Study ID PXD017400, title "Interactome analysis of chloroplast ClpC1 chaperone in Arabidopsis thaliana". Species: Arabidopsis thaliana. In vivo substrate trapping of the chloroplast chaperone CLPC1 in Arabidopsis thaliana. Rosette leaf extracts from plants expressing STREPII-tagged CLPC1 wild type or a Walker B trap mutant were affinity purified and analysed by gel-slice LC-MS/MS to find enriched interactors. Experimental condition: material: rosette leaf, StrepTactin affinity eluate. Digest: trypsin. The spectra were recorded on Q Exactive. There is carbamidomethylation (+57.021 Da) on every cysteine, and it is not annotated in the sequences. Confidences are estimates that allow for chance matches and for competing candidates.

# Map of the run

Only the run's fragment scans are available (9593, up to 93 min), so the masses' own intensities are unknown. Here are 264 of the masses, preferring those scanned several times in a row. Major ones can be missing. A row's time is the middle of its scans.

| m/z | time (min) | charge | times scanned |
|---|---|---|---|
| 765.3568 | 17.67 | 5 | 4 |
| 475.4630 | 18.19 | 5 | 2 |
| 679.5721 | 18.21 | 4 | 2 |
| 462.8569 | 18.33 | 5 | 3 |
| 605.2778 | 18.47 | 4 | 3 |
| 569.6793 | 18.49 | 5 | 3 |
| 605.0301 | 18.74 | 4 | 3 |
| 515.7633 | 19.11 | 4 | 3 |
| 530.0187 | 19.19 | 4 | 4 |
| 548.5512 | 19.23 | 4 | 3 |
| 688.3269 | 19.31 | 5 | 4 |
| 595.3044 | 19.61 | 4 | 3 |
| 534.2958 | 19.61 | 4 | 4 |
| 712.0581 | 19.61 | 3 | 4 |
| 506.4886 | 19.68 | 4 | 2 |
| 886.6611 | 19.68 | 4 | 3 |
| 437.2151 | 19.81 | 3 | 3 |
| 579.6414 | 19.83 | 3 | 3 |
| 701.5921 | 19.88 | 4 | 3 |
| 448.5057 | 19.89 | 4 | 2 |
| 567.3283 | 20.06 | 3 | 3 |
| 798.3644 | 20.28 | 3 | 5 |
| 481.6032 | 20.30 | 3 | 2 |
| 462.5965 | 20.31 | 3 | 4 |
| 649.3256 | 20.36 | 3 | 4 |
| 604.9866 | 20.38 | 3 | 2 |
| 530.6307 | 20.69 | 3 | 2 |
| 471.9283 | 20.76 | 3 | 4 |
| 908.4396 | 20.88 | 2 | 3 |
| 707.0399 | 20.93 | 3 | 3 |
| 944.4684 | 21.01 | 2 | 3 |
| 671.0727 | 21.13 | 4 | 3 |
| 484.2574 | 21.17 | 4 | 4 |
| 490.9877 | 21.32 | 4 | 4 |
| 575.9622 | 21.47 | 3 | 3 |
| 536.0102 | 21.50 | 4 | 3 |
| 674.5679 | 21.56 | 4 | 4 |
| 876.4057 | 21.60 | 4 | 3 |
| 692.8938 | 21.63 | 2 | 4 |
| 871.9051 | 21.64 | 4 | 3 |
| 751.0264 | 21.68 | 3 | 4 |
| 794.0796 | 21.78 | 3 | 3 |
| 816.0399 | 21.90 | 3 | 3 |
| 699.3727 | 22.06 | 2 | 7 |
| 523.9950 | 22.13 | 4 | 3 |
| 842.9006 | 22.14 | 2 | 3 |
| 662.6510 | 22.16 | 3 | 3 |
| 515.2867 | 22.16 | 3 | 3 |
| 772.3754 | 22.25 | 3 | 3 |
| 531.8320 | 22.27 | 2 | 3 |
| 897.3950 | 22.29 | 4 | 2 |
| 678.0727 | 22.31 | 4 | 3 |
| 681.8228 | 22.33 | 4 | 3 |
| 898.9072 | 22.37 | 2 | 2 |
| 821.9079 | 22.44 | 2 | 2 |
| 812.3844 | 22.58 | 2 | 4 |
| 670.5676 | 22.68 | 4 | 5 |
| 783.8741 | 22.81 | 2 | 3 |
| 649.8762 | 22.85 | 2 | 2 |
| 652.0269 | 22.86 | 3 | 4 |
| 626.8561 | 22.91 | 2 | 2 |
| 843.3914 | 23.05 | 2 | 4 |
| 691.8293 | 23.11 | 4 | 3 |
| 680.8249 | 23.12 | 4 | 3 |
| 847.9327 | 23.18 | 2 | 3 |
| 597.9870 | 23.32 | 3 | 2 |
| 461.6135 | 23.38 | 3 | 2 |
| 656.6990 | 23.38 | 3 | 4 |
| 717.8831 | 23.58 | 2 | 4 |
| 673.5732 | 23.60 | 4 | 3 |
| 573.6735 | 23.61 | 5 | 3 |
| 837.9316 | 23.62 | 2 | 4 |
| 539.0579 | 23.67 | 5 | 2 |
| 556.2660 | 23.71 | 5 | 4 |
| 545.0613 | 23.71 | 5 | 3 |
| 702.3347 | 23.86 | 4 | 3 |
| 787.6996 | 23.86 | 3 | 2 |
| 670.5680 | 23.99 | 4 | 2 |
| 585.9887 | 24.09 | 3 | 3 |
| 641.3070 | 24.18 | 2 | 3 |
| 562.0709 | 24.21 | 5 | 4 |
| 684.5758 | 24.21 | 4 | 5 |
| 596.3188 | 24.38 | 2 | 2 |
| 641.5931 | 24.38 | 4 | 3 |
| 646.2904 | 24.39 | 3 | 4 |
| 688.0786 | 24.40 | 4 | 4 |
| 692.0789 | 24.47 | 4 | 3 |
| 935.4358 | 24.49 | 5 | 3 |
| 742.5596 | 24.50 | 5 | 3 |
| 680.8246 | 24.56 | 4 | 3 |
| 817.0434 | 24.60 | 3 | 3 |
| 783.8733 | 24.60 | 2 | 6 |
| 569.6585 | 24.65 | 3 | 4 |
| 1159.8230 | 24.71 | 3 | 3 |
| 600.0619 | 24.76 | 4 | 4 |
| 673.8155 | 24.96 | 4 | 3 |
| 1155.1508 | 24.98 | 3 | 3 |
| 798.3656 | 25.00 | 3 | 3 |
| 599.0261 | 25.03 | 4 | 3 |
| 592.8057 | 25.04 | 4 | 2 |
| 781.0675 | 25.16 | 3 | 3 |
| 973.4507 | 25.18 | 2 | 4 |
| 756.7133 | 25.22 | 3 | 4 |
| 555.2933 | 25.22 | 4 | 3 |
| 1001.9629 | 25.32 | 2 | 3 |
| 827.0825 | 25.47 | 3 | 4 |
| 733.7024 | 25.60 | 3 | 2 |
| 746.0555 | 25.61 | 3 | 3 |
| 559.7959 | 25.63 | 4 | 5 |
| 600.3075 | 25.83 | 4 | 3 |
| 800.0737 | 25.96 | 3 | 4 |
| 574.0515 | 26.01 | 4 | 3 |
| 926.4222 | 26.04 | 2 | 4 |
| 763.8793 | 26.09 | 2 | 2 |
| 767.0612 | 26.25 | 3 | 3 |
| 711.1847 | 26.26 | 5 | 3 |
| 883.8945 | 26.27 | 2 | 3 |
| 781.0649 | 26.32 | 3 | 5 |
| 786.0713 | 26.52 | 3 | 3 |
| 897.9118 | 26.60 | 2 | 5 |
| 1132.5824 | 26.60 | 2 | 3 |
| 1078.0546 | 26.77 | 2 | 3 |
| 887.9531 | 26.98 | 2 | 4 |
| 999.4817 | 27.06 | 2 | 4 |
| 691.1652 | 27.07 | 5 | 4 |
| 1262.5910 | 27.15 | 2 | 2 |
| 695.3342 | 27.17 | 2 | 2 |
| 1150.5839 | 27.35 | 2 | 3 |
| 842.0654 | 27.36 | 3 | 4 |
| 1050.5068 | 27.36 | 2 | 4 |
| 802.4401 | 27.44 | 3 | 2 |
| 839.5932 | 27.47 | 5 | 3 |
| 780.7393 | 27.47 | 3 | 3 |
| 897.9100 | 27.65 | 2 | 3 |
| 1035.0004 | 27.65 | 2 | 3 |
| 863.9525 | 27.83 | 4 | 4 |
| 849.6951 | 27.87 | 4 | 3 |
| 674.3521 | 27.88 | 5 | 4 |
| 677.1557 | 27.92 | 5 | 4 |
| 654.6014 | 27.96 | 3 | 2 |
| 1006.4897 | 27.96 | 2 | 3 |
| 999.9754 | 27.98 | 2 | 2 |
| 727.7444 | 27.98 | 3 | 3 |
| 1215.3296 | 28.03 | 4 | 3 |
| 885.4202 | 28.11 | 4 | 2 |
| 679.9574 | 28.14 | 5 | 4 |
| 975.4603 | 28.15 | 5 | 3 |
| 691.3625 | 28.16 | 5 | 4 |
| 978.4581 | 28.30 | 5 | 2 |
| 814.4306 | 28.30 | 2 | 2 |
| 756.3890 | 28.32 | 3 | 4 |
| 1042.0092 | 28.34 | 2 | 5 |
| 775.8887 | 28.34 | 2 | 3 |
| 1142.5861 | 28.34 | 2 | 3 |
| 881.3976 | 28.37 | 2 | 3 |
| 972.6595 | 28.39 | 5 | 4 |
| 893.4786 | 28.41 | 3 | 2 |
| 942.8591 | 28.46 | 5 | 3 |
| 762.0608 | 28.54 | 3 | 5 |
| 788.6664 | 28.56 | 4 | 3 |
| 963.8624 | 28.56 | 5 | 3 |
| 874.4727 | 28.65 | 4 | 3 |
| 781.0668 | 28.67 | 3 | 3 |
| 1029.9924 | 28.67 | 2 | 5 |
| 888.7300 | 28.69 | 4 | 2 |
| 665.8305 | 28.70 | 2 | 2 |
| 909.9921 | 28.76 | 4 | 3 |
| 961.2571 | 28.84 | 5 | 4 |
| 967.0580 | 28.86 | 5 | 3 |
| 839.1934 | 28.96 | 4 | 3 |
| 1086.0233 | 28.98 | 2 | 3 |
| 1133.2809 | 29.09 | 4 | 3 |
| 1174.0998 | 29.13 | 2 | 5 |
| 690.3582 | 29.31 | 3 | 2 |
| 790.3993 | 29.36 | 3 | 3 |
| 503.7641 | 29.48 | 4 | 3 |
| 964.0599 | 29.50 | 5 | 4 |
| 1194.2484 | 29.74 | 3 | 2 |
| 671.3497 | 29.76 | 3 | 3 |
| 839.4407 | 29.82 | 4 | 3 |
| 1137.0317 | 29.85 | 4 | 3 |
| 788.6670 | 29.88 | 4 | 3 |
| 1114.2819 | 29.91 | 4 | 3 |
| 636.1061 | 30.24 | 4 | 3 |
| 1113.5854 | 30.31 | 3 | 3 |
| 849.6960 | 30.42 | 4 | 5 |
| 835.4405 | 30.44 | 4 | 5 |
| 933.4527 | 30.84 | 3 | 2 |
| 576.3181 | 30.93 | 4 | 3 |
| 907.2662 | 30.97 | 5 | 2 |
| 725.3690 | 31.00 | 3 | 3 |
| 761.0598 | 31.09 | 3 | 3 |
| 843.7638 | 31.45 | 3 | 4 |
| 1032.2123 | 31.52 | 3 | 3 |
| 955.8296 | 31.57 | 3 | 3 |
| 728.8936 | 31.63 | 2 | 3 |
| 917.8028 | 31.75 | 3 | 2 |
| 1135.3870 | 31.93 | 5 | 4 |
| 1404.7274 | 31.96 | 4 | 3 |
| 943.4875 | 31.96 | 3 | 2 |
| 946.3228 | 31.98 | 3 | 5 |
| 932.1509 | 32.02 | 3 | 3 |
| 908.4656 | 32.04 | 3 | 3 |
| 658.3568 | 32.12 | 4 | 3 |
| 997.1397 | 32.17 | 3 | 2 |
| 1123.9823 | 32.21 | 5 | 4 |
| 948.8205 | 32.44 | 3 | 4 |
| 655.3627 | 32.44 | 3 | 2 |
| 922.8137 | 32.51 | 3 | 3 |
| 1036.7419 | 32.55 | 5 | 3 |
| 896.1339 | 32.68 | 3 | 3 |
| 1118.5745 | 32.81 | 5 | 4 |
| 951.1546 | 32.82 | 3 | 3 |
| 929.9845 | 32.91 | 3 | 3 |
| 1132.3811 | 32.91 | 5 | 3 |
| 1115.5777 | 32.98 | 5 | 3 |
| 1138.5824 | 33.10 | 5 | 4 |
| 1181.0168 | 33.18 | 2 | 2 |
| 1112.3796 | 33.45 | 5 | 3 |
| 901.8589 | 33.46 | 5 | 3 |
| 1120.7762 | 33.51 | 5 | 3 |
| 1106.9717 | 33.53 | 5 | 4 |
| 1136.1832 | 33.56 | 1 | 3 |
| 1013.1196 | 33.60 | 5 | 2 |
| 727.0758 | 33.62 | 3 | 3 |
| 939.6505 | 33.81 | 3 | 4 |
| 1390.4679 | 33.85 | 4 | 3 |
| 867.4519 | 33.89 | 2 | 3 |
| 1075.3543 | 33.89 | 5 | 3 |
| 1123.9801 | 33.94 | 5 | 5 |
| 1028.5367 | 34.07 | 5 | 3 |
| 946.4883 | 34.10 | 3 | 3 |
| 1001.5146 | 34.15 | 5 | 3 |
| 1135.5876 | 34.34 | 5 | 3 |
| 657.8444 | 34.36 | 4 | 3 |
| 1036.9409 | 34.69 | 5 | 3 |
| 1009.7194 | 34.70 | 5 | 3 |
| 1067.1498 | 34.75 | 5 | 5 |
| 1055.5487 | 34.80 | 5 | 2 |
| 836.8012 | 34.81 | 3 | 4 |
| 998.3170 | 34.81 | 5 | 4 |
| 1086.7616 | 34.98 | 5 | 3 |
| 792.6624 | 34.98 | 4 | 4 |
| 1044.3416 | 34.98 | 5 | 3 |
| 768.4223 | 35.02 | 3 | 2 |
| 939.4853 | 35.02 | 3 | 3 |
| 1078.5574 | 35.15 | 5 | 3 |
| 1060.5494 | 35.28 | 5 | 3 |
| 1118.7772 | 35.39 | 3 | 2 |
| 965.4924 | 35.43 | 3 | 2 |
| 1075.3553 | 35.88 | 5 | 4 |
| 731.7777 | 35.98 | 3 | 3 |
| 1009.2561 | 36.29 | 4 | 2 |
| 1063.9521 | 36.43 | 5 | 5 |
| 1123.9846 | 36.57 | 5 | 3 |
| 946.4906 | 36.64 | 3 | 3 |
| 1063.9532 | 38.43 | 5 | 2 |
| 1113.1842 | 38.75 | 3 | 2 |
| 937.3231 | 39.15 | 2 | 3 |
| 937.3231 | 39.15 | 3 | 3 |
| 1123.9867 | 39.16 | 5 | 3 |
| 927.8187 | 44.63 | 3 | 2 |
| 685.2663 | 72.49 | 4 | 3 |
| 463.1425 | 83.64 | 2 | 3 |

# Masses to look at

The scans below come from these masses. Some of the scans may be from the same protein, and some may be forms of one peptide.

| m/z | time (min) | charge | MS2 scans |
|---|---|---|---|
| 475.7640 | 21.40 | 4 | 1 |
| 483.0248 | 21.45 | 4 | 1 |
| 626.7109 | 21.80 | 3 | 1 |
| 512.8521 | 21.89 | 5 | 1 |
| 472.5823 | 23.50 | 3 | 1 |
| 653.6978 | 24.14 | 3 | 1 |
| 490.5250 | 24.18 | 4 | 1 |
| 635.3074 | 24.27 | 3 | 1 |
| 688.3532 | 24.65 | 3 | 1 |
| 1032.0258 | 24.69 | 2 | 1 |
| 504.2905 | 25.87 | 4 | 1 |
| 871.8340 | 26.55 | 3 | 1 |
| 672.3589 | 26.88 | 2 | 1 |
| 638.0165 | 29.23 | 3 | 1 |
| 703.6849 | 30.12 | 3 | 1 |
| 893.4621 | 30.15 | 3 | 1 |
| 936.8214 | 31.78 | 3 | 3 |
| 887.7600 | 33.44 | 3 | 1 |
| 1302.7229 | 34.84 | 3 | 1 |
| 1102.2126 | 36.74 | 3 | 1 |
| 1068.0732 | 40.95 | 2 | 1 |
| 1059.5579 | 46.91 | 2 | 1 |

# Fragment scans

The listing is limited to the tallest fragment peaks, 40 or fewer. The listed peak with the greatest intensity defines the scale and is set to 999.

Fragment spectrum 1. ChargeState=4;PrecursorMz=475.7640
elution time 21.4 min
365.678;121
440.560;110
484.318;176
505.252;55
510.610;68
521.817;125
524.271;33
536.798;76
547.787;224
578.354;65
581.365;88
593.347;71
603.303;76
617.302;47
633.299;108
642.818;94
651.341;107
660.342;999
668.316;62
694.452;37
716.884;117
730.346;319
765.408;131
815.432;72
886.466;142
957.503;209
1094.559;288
Top candidate: TGLVPLPQHAAYKEFTK (confident, 99%)
Marked peaks: y11 3+ at 440.56 | internal PQHAA at 505.25 | y13 3+ at 510.61 | y4 at 524.27 | y9 2+ at 547.79 | b6 at 581.37 | y10-NH3 2+ at 603.30 | y11-H2O 2+ at 651.34 | y11 2+ at 660.34 | internal PQHAAY at 668.32 | y12 2+ at 716.88 | y13 2+ at 765.41 | y6 at 815.43 | y7 at 886.47 | y8 at 957.50 | y9 at 1094.56

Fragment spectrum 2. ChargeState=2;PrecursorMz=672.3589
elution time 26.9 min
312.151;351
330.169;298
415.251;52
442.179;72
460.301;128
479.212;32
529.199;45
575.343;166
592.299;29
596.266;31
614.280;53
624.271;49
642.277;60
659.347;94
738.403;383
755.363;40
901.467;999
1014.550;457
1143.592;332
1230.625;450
Top candidate: LSEIYYDSLLK (confident, 99%)
Marked peaks: b3-H2O at 312.15 | b3 at 330.17 | internal YDSL at 479.21 | y5 at 575.34 | y6 at 738.40 | y7 at 901.47 | y8 at 1014.55 | y9 at 1143.59 | y10 at 1230.63

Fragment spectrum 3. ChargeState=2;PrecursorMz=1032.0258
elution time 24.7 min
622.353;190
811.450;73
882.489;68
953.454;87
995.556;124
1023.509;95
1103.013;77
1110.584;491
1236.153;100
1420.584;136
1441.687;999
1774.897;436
Top candidate: LRADLQNAIDSEDYGLAAK (fairly confident, 90%)
Marked peaks: y6 at 622.35 | b7 at 811.45 | y9 at 953.45 | b9 at 995.56 | precursor-NH3 2+ at 1023.51 | b10 at 1110.58 | b13 at 1441.69

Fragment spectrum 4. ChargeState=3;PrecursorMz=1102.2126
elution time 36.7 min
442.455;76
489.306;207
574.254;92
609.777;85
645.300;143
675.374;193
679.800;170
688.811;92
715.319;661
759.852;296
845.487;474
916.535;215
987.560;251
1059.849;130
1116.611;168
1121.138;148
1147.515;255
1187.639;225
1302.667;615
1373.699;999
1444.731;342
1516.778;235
Top candidate: LSSVTQSDEAEAASAAISAAAADAEAAGLWTQIK (fairly confident, 90%)
Marked peaks: y4 at 489.31 | y5 at 675.37 | y7 at 845.49 | y8 at 916.54 | y9 at 987.56 | y10 at 1116.61 | b11 at 1147.52 | y11 at 1187.64 | y12 at 1302.67 | y13 at 1373.70 | y14 at 1444.73

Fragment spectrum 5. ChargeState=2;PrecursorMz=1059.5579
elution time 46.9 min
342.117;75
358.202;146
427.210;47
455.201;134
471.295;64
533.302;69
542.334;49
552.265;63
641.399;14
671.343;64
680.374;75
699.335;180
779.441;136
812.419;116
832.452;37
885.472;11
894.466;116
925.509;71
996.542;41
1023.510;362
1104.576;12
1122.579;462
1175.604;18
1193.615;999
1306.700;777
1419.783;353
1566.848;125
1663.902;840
Top candidate: [Gln->pyro-Glu]-QTELPFLLAVEDVFSITGR (confident, 99%)
Marked peaks: internal LPFL at 471.30 | y5 at 533.30 | internal PFLLA at 542.33 | b5 at 552.27 | internal PFLLAV at 641.40 | a6 at 671.34 | y6 at 680.37 | b6 at 699.34 | y7 at 779.44 | b7 at 812.42 | y15 2+ at 832.45 | y8 at 894.47 | b8 at 925.51 | b9 at 996.54 | y9 at 1023.51 | y10-H2O at 1104.58 | y10 at 1122.58 | y11-H2O at 1175.60 | y11 at 1193.62 | y12 at 1306.70 | y13 at 1419.78 | y14 at 1566.85 | y15 at 1663.90

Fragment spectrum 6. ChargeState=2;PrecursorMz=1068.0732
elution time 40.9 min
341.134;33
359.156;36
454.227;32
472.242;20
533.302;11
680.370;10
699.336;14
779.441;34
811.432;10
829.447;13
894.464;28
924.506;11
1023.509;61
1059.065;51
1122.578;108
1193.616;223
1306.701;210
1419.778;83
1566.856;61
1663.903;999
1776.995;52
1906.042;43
Compared with scan 5, the neutral mass is about 17.03 Da heavier. The peaks in common include scan 5's y8, y9, y10, y11, y12, y13, y14 and y15. Shifted by that mass: scan 5's b7 to 829.45.
Top candidate: QTELPFLLAVEDVFSITGR (confident, 99%)
Marked peaks: b3 at 359.16 | b4-H2O at 454.23 | b4 at 472.24 | y5 at 533.30 | y6 at 680.37 | b6-NH3 at 699.34 | y7 at 779.44 | b7-H2O at 811.43 | b7 at 829.45 | y8 at 894.46 | b8-H2O at 924.51 | y9 at 1023.51 | precursor-H2O 2+ at 1059.07 | y10 at 1122.58 | y11 at 1193.62 | y12 at 1306.70 | y13 at 1419.78 | y14 at 1566.86 | y15 at 1663.90 | y16 at 1777.00 | y17 at 1906.04

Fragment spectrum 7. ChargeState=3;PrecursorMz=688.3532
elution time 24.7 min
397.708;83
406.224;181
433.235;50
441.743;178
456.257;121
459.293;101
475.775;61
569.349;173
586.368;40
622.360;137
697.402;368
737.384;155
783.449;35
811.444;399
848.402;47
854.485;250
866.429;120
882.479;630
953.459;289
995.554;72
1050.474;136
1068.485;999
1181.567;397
Same neutral mass as scan 3, at another charge and at about the same time. Shared peaks include that scan's b7, b9, y6 and y9.
Top candidate: LRADLQNAIDSEDYGLAAK (confident, 99%)
Marked peaks: b7-NH3 2+ at 397.71 | b7 2+ at 406.22 | b8-NH3 2+ at 433.24 | b8 2+ at 441.74 | b4 at 456.26 | y5 at 459.29 | y6 at 622.36 | b6 at 697.40 | y7 at 737.38 | a7 at 783.45 | b7 at 811.44 | a8 at 854.49 | y8 at 866.43 | b8 at 882.48 | y9 at 953.46 | b9 at 995.55 | y10-H2O at 1050.47 | y10 at 1068.49 | y11 at 1181.57

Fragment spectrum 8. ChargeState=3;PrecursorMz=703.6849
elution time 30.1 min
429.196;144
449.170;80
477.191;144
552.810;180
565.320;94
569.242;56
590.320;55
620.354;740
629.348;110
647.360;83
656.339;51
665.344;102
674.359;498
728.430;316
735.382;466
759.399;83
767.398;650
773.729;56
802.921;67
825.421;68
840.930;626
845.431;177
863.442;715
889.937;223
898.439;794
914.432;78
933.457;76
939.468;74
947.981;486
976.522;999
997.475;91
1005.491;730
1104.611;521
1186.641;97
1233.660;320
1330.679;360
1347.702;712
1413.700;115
Top candidate: VDVDFWNEKLQDGFLQR (confident, 99%)
Marked peaks: b4 at 429.20 | y9 2+ at 552.81 | y5 at 620.35 | y11-H2O 2+ at 665.34 | y11 2+ at 674.36 | y6 at 735.38 | y12 2+ at 767.40 | y13 2+ at 840.93 | y7-H2O at 845.43 | y7 at 863.44 | y14-NH3 2+ at 889.94 | y14 2+ at 898.44 | y15-NH3 2+ at 939.47 | y15 2+ at 947.98 | y8 at 976.52 | y16 2+ at 1005.49 | y9 at 1104.61 | y10 at 1233.66 | y11-NH3 at 1330.68 | y11 at 1347.70

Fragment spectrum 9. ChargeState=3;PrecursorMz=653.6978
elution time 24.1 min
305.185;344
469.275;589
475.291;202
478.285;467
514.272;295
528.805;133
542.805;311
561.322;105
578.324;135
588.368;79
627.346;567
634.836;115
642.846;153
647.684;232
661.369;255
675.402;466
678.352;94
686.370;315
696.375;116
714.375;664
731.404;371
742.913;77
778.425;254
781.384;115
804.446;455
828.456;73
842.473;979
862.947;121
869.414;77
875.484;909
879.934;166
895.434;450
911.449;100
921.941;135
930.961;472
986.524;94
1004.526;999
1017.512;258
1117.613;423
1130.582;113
Top candidate: LRDEISKLEAESLAVSAK (confident, 99%)
Marked peaks: y3 at 305.19 | b8-H2O 2+ at 469.28 | y5 at 475.29 | b8 2+ at 478.29 | b4 at 514.27 | b9 2+ at 542.81 | b10 2+ at 578.32 | y6 at 588.37 | b5 at 627.35 | b11 2+ at 642.85 | precursor-H2O 3+ at 647.68 | y7 at 675.40 | b12 2+ at 686.37 | b6-H2O at 696.38 | b6 at 714.38 | b13 2+ at 742.91 | b14 2+ at 778.43 | y8 at 804.45 | b7 at 842.47 | b16-NH3 2+ at 862.95 | y9 at 875.48 | y10-H2O at 986.52 | y10 at 1004.53 | y11 at 1117.61

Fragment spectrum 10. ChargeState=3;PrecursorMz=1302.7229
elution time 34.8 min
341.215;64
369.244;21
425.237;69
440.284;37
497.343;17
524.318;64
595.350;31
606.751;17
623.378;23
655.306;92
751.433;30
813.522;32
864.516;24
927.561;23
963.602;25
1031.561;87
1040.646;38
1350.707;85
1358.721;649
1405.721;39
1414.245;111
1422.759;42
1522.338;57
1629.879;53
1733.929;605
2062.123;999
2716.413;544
Top candidate: VGLVAPIDVVVQPGNTGLDPSQTSFFQVLNIPTKINK (fairly confident, 90%)
Marked peaks: internal QVL at 341.22 | b4 at 369.24 | internal PIDV at 425.24 | b5 at 440.28 | internal PIDVVV at 623.38 | y7 at 813.52 | b9 at 864.52 | y8 at 927.56 | b10 at 963.60 | y18 2+ at 1031.56 | y9 at 1040.65 | y25 2+ at 1358.72 | y26-NH3 2+ at 1414.25 | y26 2+ at 1422.76 | y32 2+ at 1733.93 | y18 at 2062.12 | y25 at 2716.41

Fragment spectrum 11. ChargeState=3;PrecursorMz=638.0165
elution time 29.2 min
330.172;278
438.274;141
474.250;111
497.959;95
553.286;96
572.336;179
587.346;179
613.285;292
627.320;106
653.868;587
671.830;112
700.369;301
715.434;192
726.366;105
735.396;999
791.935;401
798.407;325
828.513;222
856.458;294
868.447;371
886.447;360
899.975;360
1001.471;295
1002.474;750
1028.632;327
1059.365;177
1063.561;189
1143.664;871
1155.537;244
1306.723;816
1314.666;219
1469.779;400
Relative to scan 2, this peptide measures about 568.32 Da heavier. Shared peaks include that scan's b3. Moved by the same mass: that scan's y5 to 1143.66 (y10 here), y6 to 1306.72 (y11 here), y7 to 1469.78 (y12 here).
Top candidate: LSEIYYDSLLKLTEPK (confident, 99%)
Marked peaks: b3 at 330.17 | y4 at 474.25 | y10 2+ at 572.34 | y5 at 587.35 | y11 2+ at 653.87 | y6 at 715.43 | y12 2+ at 735.40 | y13 2+ at 791.94 | y7 at 828.51 | y14 2+ at 856.46 | y15 2+ at 899.98 | y9 at 1028.63 | y10 at 1143.66 | y11 at 1306.72 | y12 at 1469.78

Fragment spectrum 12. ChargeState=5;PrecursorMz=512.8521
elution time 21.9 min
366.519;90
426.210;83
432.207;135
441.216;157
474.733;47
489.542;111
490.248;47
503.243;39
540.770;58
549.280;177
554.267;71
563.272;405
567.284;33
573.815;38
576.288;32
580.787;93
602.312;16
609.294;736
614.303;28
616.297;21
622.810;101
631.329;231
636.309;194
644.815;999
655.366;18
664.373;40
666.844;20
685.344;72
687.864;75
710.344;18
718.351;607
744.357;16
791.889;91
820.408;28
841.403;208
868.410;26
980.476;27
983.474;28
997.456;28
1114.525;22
Top candidate: KEEGGRHSPFFAGYRPQFYMR (fairly confident, 90%)
Marked peaks: b8-H2O 2+ at 432.21 | b8 2+ at 441.22 | b10-H2O 2+ at 554.27 | b10 2+ at 563.27 | y8 2+ at 580.79 | y9 2+ at 609.29 | y4 at 616.30 | y10-NH3 2+ at 636.31 | y10 2+ at 644.82 | y11 2+ at 718.35 | y5 at 744.36 | y12 2+ at 791.89 | y6 at 841.40 | y7-NH3 at 980.48

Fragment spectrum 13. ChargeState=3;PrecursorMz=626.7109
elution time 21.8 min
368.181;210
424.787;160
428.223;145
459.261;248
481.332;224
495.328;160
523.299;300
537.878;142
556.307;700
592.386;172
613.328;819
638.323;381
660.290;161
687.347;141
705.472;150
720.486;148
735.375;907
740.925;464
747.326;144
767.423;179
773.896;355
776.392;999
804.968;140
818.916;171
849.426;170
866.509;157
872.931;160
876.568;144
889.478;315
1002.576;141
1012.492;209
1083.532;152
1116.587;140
Top candidate: VGIKPPKGVLLYGPPGTGK (confident, 99%)
Marked peaks: y5 at 459.26 | b5 at 495.33 | y6 at 556.31 | b6 at 592.39 | y7 at 613.33 | b7 at 720.49 | y15 2+ at 740.93 | y8 at 776.39 | y16 2+ at 804.97 | b18 2+ at 866.51 | b9 at 876.57 | y9 at 889.48 | y10 at 1002.58

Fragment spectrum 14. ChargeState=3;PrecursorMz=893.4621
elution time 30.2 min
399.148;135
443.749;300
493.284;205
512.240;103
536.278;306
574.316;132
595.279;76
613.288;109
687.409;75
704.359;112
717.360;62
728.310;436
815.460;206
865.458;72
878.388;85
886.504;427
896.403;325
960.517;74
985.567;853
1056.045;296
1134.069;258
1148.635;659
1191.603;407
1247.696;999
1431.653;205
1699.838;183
Top candidate: KGSITSIQAVYVPADDLTDPAPATTF (fairly confident, 90%)
Marked peaks: internal PADD at 399.15 | b9 2+ at 443.75 | b10 2+ at 493.28 | y5 at 536.28 | b6 at 574.32 | b7 at 687.41 | y7 at 704.36 | b8 at 815.46 | b9 at 886.50 | b10 at 985.57 | b11 at 1148.64 | b12 at 1247.70 | y14 at 1431.65

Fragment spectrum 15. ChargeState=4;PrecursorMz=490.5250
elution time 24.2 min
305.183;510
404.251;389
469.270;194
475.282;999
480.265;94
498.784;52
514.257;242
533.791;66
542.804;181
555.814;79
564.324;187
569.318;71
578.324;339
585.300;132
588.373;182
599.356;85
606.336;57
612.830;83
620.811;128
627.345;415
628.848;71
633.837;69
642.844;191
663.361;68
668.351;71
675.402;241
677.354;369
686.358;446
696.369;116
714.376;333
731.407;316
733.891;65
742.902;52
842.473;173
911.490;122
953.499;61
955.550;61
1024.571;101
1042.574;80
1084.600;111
Same neutral mass as scan 9, in a different charge state and at about the same time. Recurring here: scan 9's b10 2+, b11 2+, b12 2+, b13 2+, y3, y5, y6 and y7.
Top candidate: LRDEISKLEAESLAVSAK (confident, 99%)
Marked peaks: y3 at 305.18 | y4 at 404.25 | y5 at 475.28 | b4 at 514.26 | b9-H2O 2+ at 533.79 | b9 2+ at 542.80 | b10-H2O 2+ at 569.32 | b10 2+ at 578.32 | y6 at 588.37 | b5 at 627.35 | b11-H2O 2+ at 633.84 | b11 2+ at 642.84 | y7 at 675.40 | b12-H2O 2+ at 677.35 | b12 2+ at 686.36 | b6-H2O at 696.37 | b6 at 714.38 | b13-H2O 2+ at 733.89 | b13 2+ at 742.90 | b7 at 842.47 | b8 at 955.55 | b9 at 1084.60

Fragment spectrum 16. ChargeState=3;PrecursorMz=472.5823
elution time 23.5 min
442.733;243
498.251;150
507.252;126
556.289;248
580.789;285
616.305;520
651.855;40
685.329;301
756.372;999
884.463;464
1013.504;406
Top candidate: ALAFEKAEYAFR (confident, 99%)
Marked peaks: y7 2+ at 442.73 | y8-H2O 2+ at 498.25 | y8 2+ at 507.25 | y4 at 556.29 | y9 2+ at 580.79 | y10 2+ at 616.31 | y5 at 685.33 | y6 at 756.37 | y7 at 884.46 | y8 at 1013.50

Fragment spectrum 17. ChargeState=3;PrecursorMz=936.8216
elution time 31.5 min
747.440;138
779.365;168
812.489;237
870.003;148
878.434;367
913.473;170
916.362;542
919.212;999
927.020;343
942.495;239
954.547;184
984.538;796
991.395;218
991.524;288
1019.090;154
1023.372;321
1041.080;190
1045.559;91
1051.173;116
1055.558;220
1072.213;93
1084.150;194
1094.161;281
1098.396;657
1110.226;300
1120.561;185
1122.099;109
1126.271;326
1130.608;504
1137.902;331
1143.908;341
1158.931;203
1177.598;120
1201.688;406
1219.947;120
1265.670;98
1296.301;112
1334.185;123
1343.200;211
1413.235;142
Top candidate: none found

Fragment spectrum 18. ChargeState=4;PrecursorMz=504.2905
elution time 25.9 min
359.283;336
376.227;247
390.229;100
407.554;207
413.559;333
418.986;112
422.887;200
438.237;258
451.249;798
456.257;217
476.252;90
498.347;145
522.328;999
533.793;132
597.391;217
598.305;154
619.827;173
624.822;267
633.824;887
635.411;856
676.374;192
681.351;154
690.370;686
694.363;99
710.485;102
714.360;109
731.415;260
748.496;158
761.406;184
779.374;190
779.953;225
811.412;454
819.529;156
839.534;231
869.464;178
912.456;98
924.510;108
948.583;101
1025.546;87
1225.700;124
Top candidate: PGSITPHTKFEAIIYVLK (fairly confident, 90%)
Marked peaks: b12 3+ at 422.89 | b5-H2O at 438.24 | b9-H2O 2+ at 451.25 | internal KFEA at 476.25 | y4 at 522.33 | b10 2+ at 533.79 | b11 2+ at 598.31 | b12-H2O 2+ at 624.82 | b12 2+ at 633.82 | y5 at 635.41 | b13-H2O 2+ at 681.35 | b7 at 690.37 | y12 2+ at 731.42 | y6 at 748.50 | y13 2+ at 779.95 | y7 at 819.53 | b16-NH3 2+ at 869.46 | y8 at 948.58

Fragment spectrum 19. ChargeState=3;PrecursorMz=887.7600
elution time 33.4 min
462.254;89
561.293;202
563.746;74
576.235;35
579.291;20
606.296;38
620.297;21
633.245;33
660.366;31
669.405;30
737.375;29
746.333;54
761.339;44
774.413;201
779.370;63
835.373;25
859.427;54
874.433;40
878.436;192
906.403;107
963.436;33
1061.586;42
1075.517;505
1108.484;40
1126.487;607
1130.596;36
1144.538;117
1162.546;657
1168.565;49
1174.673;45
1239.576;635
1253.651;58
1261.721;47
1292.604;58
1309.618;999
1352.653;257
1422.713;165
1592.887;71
Top candidate: YAMKPDEAYGLIFSWDNVVADTR (fairly confident, 90%)
Marked peaks: y5 at 561.29 | b10 2+ at 563.75 | b11 2+ at 620.30 | y6 at 660.37 | y7 at 774.41 | b7 at 835.37 | y15 2+ at 878.44 | b8 at 906.40 | y9 at 1075.52 | b10-H2O at 1108.48 | b10 at 1126.49 | y10-H2O at 1144.54 | y10 at 1162.55 | b11 at 1239.58 | y11-NH3 at 1292.60 | y11 at 1309.62 | b12 at 1352.65 | y12 at 1422.71

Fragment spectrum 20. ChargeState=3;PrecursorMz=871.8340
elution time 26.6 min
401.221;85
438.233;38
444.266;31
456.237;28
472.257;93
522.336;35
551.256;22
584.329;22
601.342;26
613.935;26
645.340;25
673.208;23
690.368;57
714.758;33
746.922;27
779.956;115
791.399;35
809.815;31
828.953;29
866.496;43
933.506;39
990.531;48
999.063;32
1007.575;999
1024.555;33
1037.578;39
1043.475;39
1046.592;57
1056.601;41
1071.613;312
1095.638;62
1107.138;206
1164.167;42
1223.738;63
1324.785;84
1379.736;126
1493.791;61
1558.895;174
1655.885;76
Against scan 18, the neutral mass is about 599.35 Da heavier. The peaks in common include scan 18's y4 and y13 2+. Shifted by that mass, divided by the ion's charge: scan 18's b12 2+ to 933.51 (b18 2+ here).
Top candidate: GMVLAKPGSITPHTKFEAIIYVLK (fairly confident, 90%)
Marked peaks: b4 at 401.22 | a5 at 444.27 | b5 at 472.26 | y4 at 522.34 | y13 2+ at 779.96 | b18 2+ at 933.51 | y18-NH3 2+ at 999.06 | y18 2+ at 1007.58 | b11-H2O at 1037.58 | b20 2+ at 1046.59 | y19 2+ at 1071.61 | y9 at 1095.64 | y20 2+ at 1107.14 | y10 at 1223.74 | y11 at 1324.79 | y13 at 1558.90

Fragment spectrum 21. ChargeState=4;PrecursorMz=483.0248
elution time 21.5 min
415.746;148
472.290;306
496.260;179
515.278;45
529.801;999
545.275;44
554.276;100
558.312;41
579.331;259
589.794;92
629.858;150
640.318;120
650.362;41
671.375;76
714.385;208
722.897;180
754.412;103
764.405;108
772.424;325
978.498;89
Top candidate: GTVKVGETVDLVGLRETR (fairly confident, 90%)
Marked peaks: y7 2+ at 415.75 | y8 2+ at 472.29 | y14 3+ at 515.28 | y9 2+ at 529.80 | y10 2+ at 579.33 | y11 2+ at 629.86 | b7 at 671.38 | y6-NH3 at 714.39 | y13 2+ at 722.90 | b8-H2O at 754.41 | b8 at 772.42

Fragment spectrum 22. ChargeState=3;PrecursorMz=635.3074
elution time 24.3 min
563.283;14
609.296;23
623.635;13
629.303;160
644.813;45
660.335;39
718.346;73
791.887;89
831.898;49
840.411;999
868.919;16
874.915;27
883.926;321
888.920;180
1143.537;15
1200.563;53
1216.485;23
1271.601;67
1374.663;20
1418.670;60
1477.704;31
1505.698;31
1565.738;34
Top candidate: HSPFFAGYRPQFYMR (fairly confident, 90%)
Marked peaks: y9 2+ at 609.30 | precursor-H2O 3+ at 629.30 | b11 2+ at 644.81 | b12 2+ at 718.35 | y12 2+ at 791.89 | y13-NH3 2+ at 831.90 | y13 2+ at 840.41 | y14-H2O 2+ at 874.92 | y14 2+ at 883.93 | b10-NH3 at 1143.54 | y9-NH3 at 1200.56 | b11-NH3 at 1271.60 | b12-NH3 at 1418.67 | y12-NH3 at 1565.74

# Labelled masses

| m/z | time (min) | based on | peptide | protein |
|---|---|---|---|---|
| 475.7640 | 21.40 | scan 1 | TGLVPLPQHAAYKEFTK | At3g28290 |
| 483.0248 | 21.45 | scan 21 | GTVKVGETVDLVGLRETR | TUFA |
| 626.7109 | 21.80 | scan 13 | VGIKPPKGVLLYGPPGTGK | RPT4B (or a close relative) |
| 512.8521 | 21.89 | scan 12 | KEEGGRHSPFFAGYRPQFYMR | TUFA |
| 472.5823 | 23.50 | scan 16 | ALAFEKAEYAFR | CLPF |
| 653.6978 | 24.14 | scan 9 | LRDEISKLEAESLAVSAK | CLPF |
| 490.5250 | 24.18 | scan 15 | LRDEISKLEAESLAVSAK | CLPF |
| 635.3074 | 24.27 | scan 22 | HSPFFAGYRPQFYMR | TUFA |
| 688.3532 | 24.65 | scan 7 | LRADLQNAIDSEDYGLAAK | CLPF |
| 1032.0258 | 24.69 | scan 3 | LRADLQNAIDSEDYGLAAK | CLPF |
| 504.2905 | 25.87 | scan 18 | PGSITPHTKFEAIIYVLK | TUFA |
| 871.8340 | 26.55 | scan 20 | GMVLAKPGSITPHTKFEAIIYVLK | TUFA |
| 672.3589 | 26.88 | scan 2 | LSEIYYDSLLK | Haloacid dehalogenase-like hydrolase superfamily protein (A0A097PQ70) |
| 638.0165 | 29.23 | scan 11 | LSEIYYDSLLKLTEPK | Haloacid dehalogenase-like hydrolase superfamily protein (A0A097PQ70) |
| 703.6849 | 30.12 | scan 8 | VDVDFWNEKLQDGFLQR | Haloacid dehalogenase-like hydrolase superfamily protein (A0A097PQ70) |
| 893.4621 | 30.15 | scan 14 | KGSITSIQAVYVPADDLTDPAPATTF | atpB |
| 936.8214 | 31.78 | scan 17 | unknown | - |
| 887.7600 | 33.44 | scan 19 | YAMKPDEAYGLIFSWDNVVADTR | Haloacid dehalogenase-like hydrolase superfamily protein (A0A097PQ70) |
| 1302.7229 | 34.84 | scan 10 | VGLVAPIDVVVQPGNTGLDPSQTSFFQVLNIPTKINK | RPP0B (or a close relative) |
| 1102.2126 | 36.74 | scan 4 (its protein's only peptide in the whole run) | LSSVTQSDEAEAASAAISAAAADAEAAGLWTQIK | SAT5 (rests on one peptide) |
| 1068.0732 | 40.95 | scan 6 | QTELPFLLAVEDVFSITGR | TUFA |
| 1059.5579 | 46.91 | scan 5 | [Gln->pyro-Glu]-QTELPFLLAVEDVFSITGR | TUFA |

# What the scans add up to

- Scans 2, 8, 11 and 19: 4 peptides of Haloacid dehalogenase-like hydrolase superfamily protein (A0A097PQ70). These scans cover residues 28-44, 47-69 and 126-141 of its 296 residues.
- Scans 3, 7, 9, 15 and 16: 3 peptides of Clp protease adapter protein ClpF, chloroplastic (CLPF, Q67Y99). These scans cover residues 159-207 of its 330 residues.
- Scans 5, 6, 12, 18, 20, 21 and 22: 6 peptides of Elongation factor Tu, chloroplastic (TUFA, P17745). These scans cover residues 283-301, 312-329 and 367-411 of its 476 residues.